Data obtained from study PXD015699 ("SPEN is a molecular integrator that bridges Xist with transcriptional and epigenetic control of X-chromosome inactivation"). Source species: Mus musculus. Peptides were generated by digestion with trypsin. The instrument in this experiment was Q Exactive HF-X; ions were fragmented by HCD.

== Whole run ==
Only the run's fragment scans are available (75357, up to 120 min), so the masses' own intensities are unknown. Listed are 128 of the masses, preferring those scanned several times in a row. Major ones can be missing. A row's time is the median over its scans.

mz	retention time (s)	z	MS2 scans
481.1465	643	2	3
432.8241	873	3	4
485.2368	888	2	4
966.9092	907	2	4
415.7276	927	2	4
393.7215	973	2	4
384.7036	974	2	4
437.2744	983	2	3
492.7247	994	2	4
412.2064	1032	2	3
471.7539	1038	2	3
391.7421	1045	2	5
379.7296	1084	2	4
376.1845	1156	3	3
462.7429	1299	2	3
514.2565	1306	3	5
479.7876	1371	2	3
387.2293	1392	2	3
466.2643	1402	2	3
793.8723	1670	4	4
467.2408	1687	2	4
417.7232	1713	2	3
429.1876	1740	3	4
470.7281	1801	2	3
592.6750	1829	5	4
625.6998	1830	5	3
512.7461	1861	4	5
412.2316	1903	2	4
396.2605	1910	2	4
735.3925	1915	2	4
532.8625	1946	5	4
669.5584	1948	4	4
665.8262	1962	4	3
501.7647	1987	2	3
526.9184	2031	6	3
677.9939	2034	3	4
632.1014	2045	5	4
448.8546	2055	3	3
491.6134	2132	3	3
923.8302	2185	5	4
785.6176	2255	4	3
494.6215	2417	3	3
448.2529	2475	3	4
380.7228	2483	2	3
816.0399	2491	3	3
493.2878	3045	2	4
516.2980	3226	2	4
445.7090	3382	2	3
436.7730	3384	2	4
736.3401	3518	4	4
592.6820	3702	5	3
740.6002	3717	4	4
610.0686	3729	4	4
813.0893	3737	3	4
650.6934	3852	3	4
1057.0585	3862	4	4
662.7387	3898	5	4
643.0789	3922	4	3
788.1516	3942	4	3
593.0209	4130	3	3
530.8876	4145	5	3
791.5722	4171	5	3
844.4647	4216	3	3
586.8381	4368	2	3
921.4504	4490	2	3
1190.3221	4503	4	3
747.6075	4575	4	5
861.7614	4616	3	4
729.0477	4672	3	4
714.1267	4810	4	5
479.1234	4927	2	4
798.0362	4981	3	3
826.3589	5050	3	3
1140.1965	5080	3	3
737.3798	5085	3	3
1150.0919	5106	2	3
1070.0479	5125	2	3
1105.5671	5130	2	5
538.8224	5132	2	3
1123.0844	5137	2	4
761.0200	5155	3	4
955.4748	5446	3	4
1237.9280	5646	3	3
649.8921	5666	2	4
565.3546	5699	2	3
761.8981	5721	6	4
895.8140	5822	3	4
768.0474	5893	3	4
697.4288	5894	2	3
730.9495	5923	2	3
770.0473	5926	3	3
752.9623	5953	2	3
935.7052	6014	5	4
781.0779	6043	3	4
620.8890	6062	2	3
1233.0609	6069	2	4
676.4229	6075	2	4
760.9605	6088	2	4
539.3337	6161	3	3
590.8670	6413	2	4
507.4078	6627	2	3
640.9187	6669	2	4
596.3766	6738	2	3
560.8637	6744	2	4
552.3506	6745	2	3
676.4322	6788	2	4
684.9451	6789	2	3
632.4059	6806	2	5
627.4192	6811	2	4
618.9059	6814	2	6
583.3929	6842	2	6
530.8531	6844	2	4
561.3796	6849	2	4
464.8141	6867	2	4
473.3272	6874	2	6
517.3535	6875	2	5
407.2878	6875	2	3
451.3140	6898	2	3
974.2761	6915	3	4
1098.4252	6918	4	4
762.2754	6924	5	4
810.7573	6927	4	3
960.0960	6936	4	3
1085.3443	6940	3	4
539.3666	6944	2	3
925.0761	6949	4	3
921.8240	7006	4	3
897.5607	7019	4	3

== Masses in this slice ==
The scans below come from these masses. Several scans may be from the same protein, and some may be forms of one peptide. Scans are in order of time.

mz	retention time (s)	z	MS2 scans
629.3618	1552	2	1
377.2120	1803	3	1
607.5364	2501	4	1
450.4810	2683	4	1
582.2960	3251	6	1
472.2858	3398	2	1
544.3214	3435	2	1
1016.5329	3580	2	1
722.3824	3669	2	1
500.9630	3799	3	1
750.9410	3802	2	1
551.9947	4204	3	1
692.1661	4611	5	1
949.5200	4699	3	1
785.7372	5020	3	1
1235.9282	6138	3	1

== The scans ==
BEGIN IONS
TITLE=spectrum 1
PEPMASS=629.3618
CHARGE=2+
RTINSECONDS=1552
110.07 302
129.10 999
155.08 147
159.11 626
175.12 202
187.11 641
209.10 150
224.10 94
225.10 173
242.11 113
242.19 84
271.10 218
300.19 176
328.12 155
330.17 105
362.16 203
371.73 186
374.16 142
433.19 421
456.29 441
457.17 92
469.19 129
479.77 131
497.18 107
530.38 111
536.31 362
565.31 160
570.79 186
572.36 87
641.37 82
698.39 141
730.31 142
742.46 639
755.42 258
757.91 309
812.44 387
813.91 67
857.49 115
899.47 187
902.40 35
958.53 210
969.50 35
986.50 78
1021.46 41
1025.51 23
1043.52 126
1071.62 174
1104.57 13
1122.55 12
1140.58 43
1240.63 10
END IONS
Sequence: SVLTDPDKVRK
How sure: very high, 99%
Source protein: Lysine-specific demethylase 3A (Kdm3a, Q6PCM1)
Fragment assignments: 129.10 = y1-H2O; 159.11 = a2; 187.11 = b2; 300.19 = b3; 330.17 = internal-LTD; 371.73 = y6(2+); 479.77 = y8(2+); 530.38 = y4; 536.31 = y9(2+); 742.46 = y6; 857.49 = y7; 958.53 = y8; 1071.62 = y9
Probable second peptide in the scan: SHHAPMSPGSSGGGGQPLAR/3 at m/z 629.97, with 175.12 = y1; 225.10 = b2; 362.16 = b3; 433.19 = b4; 456.29 = y4; 641.37 = y6; 698.39 = y7; 755.42 = y8; 812.44 = y9; 899.47 = y10; 902.40 = b9; 986.50 = y11; 1043.52 = y12; 1140.58 = y13

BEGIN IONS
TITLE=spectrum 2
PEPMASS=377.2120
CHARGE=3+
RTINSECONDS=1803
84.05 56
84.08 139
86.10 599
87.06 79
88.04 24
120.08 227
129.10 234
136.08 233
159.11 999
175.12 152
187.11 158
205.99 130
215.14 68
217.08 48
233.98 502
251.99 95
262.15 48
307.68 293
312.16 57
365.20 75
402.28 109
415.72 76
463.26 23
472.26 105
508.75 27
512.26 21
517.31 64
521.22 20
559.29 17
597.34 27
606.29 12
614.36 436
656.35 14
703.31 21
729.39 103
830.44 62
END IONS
Relative to scan 1, this peptide measures about 128.09 Da lighter. Shared peaks include scan 1's b2. Moved by the same mass, divided by the ion's charge: that scan's y4 to 402.28 (y3 here), y6 to 614.36 (y5 here), y6(2+) to 307.68 (y5(2+) here), y7 to 729.39 (y6 here), y8 to 830.44 (y7 here).
Sequence: SVLTDPDKVR
How sure: very high, 99%
Source protein: Lysine-specific demethylase 3A (Kdm3a, Q6PCM1)
Fragment assignments: 84.08 = imm. K-NH3; 86.10 = imm. L/I; 88.04 = imm. D; 159.11 = a2; 175.12 = y1; 187.11 = b2; 215.14 = internal-LT; 217.08 = internal-TD; 307.68 = y5(2+); 365.20 = y6(2+); 402.28 = y3; 415.72 = y7(2+); 463.26 = y8-H2O(2+); 472.26 = y8(2+); 517.31 = y4; 597.34 = y5-NH3; 614.36 = y5; 729.39 = y6; 830.44 = y7

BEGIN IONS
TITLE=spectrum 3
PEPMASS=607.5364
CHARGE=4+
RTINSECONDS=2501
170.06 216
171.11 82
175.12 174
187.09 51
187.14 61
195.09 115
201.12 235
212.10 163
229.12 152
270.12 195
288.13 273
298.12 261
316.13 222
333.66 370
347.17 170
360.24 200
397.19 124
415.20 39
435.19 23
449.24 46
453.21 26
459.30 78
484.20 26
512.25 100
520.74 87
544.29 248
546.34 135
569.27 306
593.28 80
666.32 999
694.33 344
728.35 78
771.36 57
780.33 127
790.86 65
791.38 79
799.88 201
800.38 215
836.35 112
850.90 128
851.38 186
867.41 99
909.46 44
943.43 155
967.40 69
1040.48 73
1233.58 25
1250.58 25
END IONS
Sequence: HGGNFSGAR(me2)FGSPSPGGYPGSYSR
How sure: very low, 30%
Not ruled out: something else - moderate, 70%
Source protein: M-phase-specific PLK1-interacting protein (Mplkip, Q9D011), if the peptide is right
Fragment assignments: 175.12 = y1; 195.09 = b2; 212.10 = internal-PGG; 333.66 = y6(2+); 415.20 = y7(2+); 512.25 = y4; 520.74 = y10(2+); 569.27 = y5; 593.28 = b12-H2O(2+); 666.32 = y6; 694.33 = b14(2+); 771.36 = b16(2+); 799.88 = b17(2+); 800.38 = b17(2+) iso1; 943.43 = y9; 1040.48 = y10

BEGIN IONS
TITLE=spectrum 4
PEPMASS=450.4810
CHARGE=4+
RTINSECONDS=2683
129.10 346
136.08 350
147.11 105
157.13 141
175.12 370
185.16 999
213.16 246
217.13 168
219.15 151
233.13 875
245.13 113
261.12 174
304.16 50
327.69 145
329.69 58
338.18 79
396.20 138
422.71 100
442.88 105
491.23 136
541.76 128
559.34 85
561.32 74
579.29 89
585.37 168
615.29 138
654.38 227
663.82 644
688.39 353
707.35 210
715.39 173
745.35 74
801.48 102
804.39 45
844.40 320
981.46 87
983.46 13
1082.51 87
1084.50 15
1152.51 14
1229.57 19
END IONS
Sequence: VLPYPFTHHQQFER
How sure: very high, 99%
Source protein: U3 small nucleolar RNA-associated protein 14 homolog A (Utp14a, Q640M1)
Fragment assignments: 136.08 = imm. Y; 175.12 = y1; 185.16 = a2; 213.16 = b2; 217.13 = internal-PF-CO; 233.13 = internal-PY-CO; 245.13 = internal-PF; 261.12 = internal-PY; 304.16 = y2; 422.71 = y6(2+); 442.88 = y10(3+); 491.23 = y7(2+); 541.76 = y8(2+); 579.29 = y4; 615.29 = y9(2+); 663.82 = y10(2+); 707.35 = y5; 745.35 = y11(2+); 804.39 = b13-NH3(2+); 844.40 = y6; 981.46 = y7; 1082.51 = y8; 1229.57 = y9

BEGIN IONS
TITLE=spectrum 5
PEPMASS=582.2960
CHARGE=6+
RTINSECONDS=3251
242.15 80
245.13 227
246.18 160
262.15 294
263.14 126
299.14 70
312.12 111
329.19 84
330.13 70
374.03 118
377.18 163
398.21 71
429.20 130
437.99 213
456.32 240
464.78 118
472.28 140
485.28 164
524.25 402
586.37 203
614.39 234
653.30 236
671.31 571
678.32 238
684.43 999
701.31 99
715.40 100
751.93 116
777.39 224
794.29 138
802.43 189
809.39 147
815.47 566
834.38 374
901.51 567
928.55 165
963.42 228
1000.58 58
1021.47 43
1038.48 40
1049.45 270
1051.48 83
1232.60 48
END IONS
Sequence: AELDIATTPELQKHLEHAASTSDDLSDKPEVK
How sure: low, 60%
Not ruled out: something else - low, 40%
Source protein: Lysine-specific demethylase 3A (Kdm3a, Q6PCM1), if the peptide is right
Fragment assignments: 246.18 = y2; 429.20 = b4; 472.28 = y4; 715.40 = y6; 802.43 = y7; 1232.60 = y11
Probable second peptide in the scan: EAEYFFDSR/2 at m/z 582.25, with 262.15 = y2; 330.13 = b3; 377.18 = y3; 524.25 = y4; 671.31 = y5; 834.38 = y6; 963.42 = y7

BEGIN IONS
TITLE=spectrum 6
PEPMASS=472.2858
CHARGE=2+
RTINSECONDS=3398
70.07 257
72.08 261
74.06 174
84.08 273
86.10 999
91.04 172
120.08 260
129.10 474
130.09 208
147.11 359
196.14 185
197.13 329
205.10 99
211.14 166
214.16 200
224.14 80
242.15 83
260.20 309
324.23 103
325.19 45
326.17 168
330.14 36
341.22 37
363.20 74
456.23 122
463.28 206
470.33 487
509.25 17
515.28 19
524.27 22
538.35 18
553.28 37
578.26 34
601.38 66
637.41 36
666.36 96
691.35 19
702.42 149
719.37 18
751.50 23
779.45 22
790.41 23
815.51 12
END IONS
Sequence: QLTMPILK
How sure: very high, 99%
Source protein: Lysine-specific demethylase 3A (Kdm3a, Q6PCM1)
Fragment assignments: 70.07 = imm. P; 74.06 = imm. T; 84.08 = imm. K-NH3; 86.10 = imm. L/I; 129.10 = y1-H2O; 130.09 = y1-NH3; 147.11 = y1; 211.14 = internal-PI; 214.16 = a2; 224.14 = b2-H2O; 242.15 = b2; 260.20 = y2; 324.23 = internal-PIL; 325.19 = b3-H2O; 326.17 = b3-NH3; 456.23 = b4-H2O; 463.28 = p-H2O(2+); 470.33 = y4; 553.28 = b5-H2O; 601.38 = y5; 666.36 = b6-H2O; 702.42 = y6; 779.45 = b7-H2O; 815.51 = y7

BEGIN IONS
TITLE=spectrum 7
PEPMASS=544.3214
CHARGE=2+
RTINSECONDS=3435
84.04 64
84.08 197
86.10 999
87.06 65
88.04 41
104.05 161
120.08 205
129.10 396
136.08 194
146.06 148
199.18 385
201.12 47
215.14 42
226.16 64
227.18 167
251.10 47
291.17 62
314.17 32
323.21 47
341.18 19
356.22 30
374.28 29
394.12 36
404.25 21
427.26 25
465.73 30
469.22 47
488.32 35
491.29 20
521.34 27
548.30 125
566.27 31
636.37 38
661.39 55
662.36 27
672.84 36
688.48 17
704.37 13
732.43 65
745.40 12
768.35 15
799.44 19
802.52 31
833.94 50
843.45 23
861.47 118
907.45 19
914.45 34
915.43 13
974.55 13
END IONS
Sequence: LLEAIGSLSGK
How sure: very high, 99%
Source protein: U3 small nucleolar RNA-associated protein 14 homolog A (Utp14a, Q640M1)
Fragment assignments: 84.04 = imm. E-H2O; 84.08 = imm. K-NH3; 86.10 = imm. L/I; 129.10 = y1-H2O; 199.18 = a2; 201.12 = internal-SL; 227.18 = b2; 291.17 = y3; 314.17 = internal-LEA; 356.22 = b3; 404.25 = y4; 427.26 = b4; 491.29 = y5; 548.30 = y6; 661.39 = y7; 732.43 = y8; 843.45 = y9-H2O; 861.47 = y9; 974.55 = y10

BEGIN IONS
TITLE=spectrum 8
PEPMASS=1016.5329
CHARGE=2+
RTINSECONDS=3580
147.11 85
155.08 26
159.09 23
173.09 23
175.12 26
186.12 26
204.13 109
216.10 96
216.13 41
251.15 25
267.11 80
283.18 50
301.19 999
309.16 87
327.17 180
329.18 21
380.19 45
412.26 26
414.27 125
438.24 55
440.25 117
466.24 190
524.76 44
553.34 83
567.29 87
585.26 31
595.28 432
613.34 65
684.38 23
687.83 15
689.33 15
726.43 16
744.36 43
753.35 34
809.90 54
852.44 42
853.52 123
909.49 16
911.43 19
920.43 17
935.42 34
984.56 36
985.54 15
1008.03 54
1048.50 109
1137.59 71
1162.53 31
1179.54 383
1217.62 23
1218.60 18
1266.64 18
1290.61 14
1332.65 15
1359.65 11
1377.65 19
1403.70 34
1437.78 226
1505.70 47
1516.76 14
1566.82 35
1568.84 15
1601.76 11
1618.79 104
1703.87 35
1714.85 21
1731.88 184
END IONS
Sequence: SQIHEPENLMPTQIIPGK
How sure: very high, 99%
Source protein: Lysine-specific demethylase 3A (Kdm3a, Q6PCM1)
Fragment assignments: 147.11 = y1; 155.08 = internal-PG; 186.12 = y2-H2O; 204.13 = y2; 216.10 = b2; 251.15 = internal-IH; 267.11 = internal-HE; 283.18 = y3-H2O; 301.19 = y3; 309.16 = internal-PTQ-H2O; 327.17 = internal-PTQ; 329.18 = b3; 380.19 = internal-IHE; 414.27 = y4; 438.24 = a4; 440.25 = internal-PTQI; 466.24 = b4; 524.76 = b9(2+); 553.34 = internal-PTQII; 567.29 = a5; 595.28 = b5; 753.35 = b13(2+); 809.90 = b14(2+); 852.44 = y15(2+); 853.52 = y8; 935.42 = b8; 984.56 = y9; 1048.50 = b9; 1179.54 = b10; 1359.65 = b12-H2O; 1377.65 = b12; 1437.78 = y13; 1505.70 = b13; 1566.82 = y14; 1601.76 = b14-NH3; 1618.79 = b14; 1703.87 = y15; 1714.85 = b15-NH3; 1731.88 = b15

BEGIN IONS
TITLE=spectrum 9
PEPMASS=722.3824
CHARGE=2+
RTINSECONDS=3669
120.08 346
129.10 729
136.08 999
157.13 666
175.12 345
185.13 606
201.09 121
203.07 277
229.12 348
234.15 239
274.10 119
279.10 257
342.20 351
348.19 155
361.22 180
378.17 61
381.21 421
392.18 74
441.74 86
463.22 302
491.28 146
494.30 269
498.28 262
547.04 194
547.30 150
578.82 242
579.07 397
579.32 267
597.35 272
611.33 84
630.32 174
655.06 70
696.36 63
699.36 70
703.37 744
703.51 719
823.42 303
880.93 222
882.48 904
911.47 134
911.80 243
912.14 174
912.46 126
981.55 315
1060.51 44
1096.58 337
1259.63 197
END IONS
Sequence: ALYDVGDIVHSVR
How sure: very high, 99%
Source protein: Lysine-specific demethylase 3A (Kdm3a, Q6PCM1)
Fragment assignments: 136.08 = imm. Y; 157.13 = a2; 175.12 = y1; 185.13 = b2; 229.12 = internal-DI; 279.10 = internal-YD; 348.19 = b3; 361.22 = y3; 378.17 = internal-YDV; 392.18 = internal-LYD; 441.74 = y8(2+); 463.22 = b4; 491.28 = y9(2+); 498.28 = y4; 597.35 = y5; 630.32 = y11(2+); 882.48 = y8; 981.55 = y9; 1096.58 = y10; 1259.63 = y11

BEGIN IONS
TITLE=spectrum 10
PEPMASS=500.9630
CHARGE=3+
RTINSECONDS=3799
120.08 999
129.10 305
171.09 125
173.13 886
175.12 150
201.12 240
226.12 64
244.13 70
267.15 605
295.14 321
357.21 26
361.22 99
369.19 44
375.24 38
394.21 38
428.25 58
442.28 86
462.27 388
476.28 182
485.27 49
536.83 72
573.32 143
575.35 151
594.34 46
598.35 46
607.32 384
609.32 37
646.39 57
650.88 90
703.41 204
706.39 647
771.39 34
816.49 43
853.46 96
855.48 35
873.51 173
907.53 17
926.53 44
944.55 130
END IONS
Sequence: SLLDKAGLGAITSVR
How sure: very high, 99%
Source protein: Lysine-specific demethylase 3A (Kdm3a, Q6PCM1)
Fragment assignments: 173.13 = a2; 175.12 = y1; 201.12 = b2; 357.21 = internal-LDK; 361.22 = y3; 428.25 = b9(2+); 462.27 = y4; 536.83 = y11(2+); 575.35 = y5; 594.34 = y12(2+); 646.39 = y6; 650.88 = y13(2+); 703.41 = y7; 816.49 = y8; 873.51 = y9; 926.53 = b10; 944.55 = y10
Probable second peptide in the scan: FFVMTSLR/2 at m/z 500.77, with 295.14 = b2; 375.24 = y3; 394.21 = b3; 476.28 = y4; 607.32 = y5; 706.39 = y6; 853.46 = y7

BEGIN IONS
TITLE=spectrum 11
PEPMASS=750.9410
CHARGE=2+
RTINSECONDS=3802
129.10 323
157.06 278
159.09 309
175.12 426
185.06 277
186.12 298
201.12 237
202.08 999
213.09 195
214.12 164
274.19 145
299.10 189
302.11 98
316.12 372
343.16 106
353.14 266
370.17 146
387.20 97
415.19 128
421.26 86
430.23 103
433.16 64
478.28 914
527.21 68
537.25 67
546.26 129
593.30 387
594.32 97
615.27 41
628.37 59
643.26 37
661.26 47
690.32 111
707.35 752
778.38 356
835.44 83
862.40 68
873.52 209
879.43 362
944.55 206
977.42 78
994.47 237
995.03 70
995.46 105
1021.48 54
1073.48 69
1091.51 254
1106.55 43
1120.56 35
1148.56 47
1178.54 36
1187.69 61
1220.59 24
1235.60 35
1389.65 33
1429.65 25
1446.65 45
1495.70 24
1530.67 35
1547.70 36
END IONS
Same neutral mass as scan 10, at another charge and at about the same time. Shared peaks include that scan's b2, y1, y9 and y10.
Sequence: SLLDKAGLGAITSVR
How sure: high, 90%
Source protein: Lysine-specific demethylase 3A (Kdm3a, Q6PCM1)
Fragment assignments: 175.12 = y1; 201.12 = b2; 274.19 = y2; 628.37 = b6; 873.52 = y9; 944.55 = y10; 1187.69 = y12
Probable second peptide in the scan: SNNVEMDWVLKHTGPNSPDTANDGFVR/4 at m/z 750.85, with 202.08 = b2; 316.12 = b3; 415.19 = b4; 421.26 = y3; 478.28 = y4; 593.30 = y5; 707.35 = y6; 778.38 = y7; 879.43 = y8; 1091.51 = y10; 1178.54 = y11; 1389.65 = y13

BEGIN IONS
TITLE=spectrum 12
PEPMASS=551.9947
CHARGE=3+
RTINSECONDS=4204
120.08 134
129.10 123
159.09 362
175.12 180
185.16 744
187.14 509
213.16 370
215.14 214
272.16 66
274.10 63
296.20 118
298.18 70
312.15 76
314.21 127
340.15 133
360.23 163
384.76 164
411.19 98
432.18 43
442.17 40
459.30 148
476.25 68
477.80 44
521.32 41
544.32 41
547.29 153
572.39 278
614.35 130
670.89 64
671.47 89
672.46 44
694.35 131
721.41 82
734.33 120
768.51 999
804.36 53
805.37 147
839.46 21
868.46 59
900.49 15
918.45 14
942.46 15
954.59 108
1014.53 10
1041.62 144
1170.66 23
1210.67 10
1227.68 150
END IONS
Sequence: VLTLGESWPVLVGKR
How sure: very high, 99%
Source protein: Lysine-specific demethylase 3A (Kdm3a, Q6PCM1)
Fragment assignments: 159.09 = imm. W; 175.12 = y1; 185.16 = a2; 187.14 = internal-LT-CO; 213.16 = b2; 215.14 = internal-LT; 272.16 = internal-TLG; 274.10 = internal-GES; 296.20 = b3-H2O; 314.21 = b3; 360.23 = y3; 384.76 = y7(2+); 459.30 = y4; 477.80 = y8(2+); 521.32 = y9(2+); 572.39 = y5; 614.35 = y11(2+); 670.89 = y12(2+); 721.41 = y13(2+); 768.51 = y7; 868.46 = b8-H2O; 954.59 = y8; 1041.62 = y9; 1170.66 = y10; 1210.67 = y11-NH3; 1227.68 = y11

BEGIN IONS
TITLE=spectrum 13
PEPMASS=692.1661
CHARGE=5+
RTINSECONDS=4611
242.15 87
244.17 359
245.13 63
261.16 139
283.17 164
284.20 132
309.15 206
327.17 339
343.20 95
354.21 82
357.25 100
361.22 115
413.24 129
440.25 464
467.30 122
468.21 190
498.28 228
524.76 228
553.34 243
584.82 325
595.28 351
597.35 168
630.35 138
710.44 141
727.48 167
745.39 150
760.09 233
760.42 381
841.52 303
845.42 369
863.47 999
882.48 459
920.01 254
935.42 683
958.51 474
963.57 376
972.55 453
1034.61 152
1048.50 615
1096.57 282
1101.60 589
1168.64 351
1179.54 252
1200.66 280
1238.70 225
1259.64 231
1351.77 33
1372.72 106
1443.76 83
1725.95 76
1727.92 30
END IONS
Relative to scan 8, the neutral mass is about 1424.74 Da heavier. Recurring here: that scan's b5, b8, b9, b9(2+) and b10.
Sequence: SQIHEPENLMPTQIIPGKALYDVGDIVHSVR
How sure: very high, 99%
Source protein: Lysine-specific demethylase 3A (Kdm3a, Q6PCM1)
Fragment assignments: 242.15 = internal-QI; 245.13 = internal-LM; 283.17 = internal-PGK; 309.15 = internal-PTQ-H2O; 327.17 = internal-PTQ; 343.20 = internal-TQI; 354.21 = internal-PGKA; 361.22 = y3; 413.24 = y7(2+); 440.25 = internal-PTQI; 468.21 = b8(2+); 498.28 = y4; 524.76 = b9(2+); 553.34 = internal-PTQII; 595.28 = b5; 597.35 = y5; 710.44 = y6; 760.09 = y21(3+); 760.42 = y21(3+) iso1; 863.47 = y16(2+); 882.48 = y8; 920.01 = y17(2+); 935.42 = b8; 1048.50 = b9; 1096.57 = y10; 1179.54 = b10; 1259.64 = y11; 1372.72 = y12; 1443.76 = y13
Probable second peptide in the scan: ALVEMNGISLLPK/2 at m/z 692.90, with 244.17 = y2; 284.20 = b3; 357.25 = y3; 972.55 = y9; 1101.60 = y10; 1200.66 = y11

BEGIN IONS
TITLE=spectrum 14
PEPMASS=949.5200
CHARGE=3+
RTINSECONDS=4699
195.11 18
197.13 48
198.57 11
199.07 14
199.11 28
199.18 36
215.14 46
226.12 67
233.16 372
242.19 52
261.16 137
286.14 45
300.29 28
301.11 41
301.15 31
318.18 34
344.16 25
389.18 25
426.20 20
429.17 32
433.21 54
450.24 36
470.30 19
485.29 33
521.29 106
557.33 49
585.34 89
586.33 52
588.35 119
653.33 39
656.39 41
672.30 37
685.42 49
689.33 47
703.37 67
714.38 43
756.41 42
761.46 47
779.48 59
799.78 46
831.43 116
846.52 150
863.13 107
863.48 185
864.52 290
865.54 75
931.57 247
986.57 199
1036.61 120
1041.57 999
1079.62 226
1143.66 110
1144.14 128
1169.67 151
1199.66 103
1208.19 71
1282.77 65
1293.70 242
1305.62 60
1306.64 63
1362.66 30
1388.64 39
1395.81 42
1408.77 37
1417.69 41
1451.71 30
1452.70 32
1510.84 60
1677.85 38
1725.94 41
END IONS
Sequence: FLGDQQSVFVSKDLLKPIQDVNSLR
How sure: very high, 99%
Source protein: Lysine-specific demethylase 3A (Kdm3a, Q6PCM1)
Fragment assignments: 233.16 = a2; 242.19 = internal-LK; 261.16 = b2; 286.14 = internal-LGD; 301.11 = internal-GDQ; 301.15 = internal-VNS; 318.18 = b3; 344.16 = internal-QQS; 429.17 = internal-GDQQ; 433.21 = b4; 521.29 = y9(2+); 585.34 = y10(2+); 588.35 = y5; 672.30 = b6-NH3; 689.33 = b6; 703.37 = y6; 831.43 = y7; 863.48 = y15(2+); 986.57 = y17(2+); 1041.57 = y9; 1079.62 = y19(2+); 1143.66 = y20(2+); 1169.67 = y10; 1282.77 = y11; 1293.70 = y23(2+); 1395.81 = y12; 1451.71 = b13; 1452.70 = b13 iso1; 1510.84 = y13

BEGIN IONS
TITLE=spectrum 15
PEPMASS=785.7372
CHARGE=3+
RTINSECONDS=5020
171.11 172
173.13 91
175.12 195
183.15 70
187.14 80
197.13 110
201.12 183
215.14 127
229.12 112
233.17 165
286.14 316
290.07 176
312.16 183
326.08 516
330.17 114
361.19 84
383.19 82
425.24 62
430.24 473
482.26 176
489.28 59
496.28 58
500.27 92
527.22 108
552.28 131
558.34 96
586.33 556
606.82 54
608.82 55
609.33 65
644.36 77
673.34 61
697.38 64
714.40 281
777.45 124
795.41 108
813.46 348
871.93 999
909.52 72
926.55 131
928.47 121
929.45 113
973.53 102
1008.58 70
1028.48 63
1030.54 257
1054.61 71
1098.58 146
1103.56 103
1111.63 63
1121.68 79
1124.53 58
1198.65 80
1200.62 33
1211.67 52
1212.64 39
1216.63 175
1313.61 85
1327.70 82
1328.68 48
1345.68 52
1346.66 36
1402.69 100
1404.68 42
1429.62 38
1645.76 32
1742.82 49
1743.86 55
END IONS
Sequence: AVDLTLPGWGEWGGMNLKPSAR
How sure: very high, 99%
Source protein: U3 small nucleolar RNA-associated protein 14 homolog A (Utp14a, Q640M1)
Fragment assignments: 171.11 = b2; 175.12 = y1; 286.14 = b3; 312.16 = internal-DLT-H2O; 330.17 = internal-DLT; 430.24 = y4; 482.26 = b5-H2O; 500.27 = b5; 527.22 = internal-PGWGE; 558.34 = y5; 608.82 = y11(2+); 673.34 = y12(2+); 871.93 = y16(2+); 928.47 = y17(2+); 973.53 = y9; 1030.54 = y10; 1216.63 = y11; 1345.68 = y12; 1402.69 = y13

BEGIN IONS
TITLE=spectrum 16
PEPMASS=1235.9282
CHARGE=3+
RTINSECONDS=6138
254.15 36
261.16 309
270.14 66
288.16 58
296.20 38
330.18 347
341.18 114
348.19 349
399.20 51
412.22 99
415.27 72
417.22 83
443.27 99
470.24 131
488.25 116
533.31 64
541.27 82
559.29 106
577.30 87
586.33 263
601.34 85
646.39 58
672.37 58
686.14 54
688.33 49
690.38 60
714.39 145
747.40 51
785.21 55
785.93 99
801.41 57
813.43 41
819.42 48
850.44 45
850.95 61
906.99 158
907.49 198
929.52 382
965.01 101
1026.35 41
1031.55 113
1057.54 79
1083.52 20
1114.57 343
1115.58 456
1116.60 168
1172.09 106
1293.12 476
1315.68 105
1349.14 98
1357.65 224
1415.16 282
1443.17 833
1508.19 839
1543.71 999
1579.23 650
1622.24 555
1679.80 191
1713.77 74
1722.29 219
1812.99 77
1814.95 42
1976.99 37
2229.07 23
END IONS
Sequence: FLSLSAAEGN(deam)EGGQDNWDLERVAEWPWLSGTIR as its M+1 isotope
How sure: high, 90%
Source protein: Lysine-specific demethylase 3A (Kdm3a, Q6PCM1)
Fragment assignments: 261.16 = b2; 330.18 = b3-H2O; 348.19 = b3; 443.27 = b4-H2O; 533.31 = y5; 601.34 = b6-H2O; 646.39 = y6; 672.37 = b7-H2O; 690.38 = b7; 785.93 = y13(2+); 801.41 = b8-H2O; 819.42 = b8; 850.44 = y14(2+); 850.95 = y14(2+) iso1; 906.99 = y15(2+); 907.49 = y15(2+) iso1; 929.52 = y8; 1057.54 = y17(2+); 1114.57 = y18(2+); 1115.58 = y9; 1172.09 = y19(2+); 1293.12 = y22(2+); 1315.68 = y11; 1349.14 = y23-NH3(2+); 1357.65 = y23(2+); 1415.16 = y24(2+); 1508.19 = y26(2+); 1543.71 = y27(2+); 1579.23 = y28(2+); 1812.99 = y15

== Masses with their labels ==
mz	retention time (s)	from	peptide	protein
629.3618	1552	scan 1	SVLTDPDKVRK	Kdm3a
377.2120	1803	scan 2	SVLTDPDKVR	Kdm3a
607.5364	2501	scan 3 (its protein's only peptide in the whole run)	HGGNFSGAR(me2)FGSPSPGGYPGSYSR (only a guess)	Mplkip, if the peptide is right (rests on one peptide)
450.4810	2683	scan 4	VLPYPFTHHQQFER	Utp14a
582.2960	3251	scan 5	AELDIATTPELQKHLEHAASTSDDLSDKPEVK (uncertain)	Kdm3a, if the peptide is right
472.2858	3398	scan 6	QLTMPILK	Kdm3a
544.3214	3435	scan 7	LLEAIGSLSGK	Utp14a
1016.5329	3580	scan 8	SQIHEPENLMPTQIIPGK	Kdm3a
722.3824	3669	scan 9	ALYDVGDIVHSVR	Kdm3a
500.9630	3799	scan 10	SLLDKAGLGAITSVR	Kdm3a
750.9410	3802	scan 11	SLLDKAGLGAITSVR	Kdm3a
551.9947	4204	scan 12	VLTLGESWPVLVGKR	Kdm3a
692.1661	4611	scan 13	SQIHEPENLMPTQIIPGKALYDVGDIVHSVR	Kdm3a
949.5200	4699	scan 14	FLGDQQSVFVSKDLLKPIQDVNSLR	Kdm3a
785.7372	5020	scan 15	AVDLTLPGWGEWGGMNLKPSAR	Utp14a
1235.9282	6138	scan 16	FLSLSAAEGN(deam)EGGQDNWDLERVAEWPWLSGTIR as its M+1 isotope	Kdm3a

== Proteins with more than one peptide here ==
- Scans 1, 2, 6, 8, 9, 10, 11, 12, 13, 14 and 16: 10 peptides of Lysine-specific demethylase 3A (Kdm3a, Q6PCM1). These scans cover residues 2-49, 118-157, 512-522, 712-742 and 840-847 of its 1323 residues. Scan 5 may belong here too.
- Scans 4, 7 and 15: 3 peptides of U3 small nucleolar RNA-associated protein 14 homolog A (Utp14a, Q640M1). These scans cover residues 46-56, 620-641 and 681-694 of its 767 residues.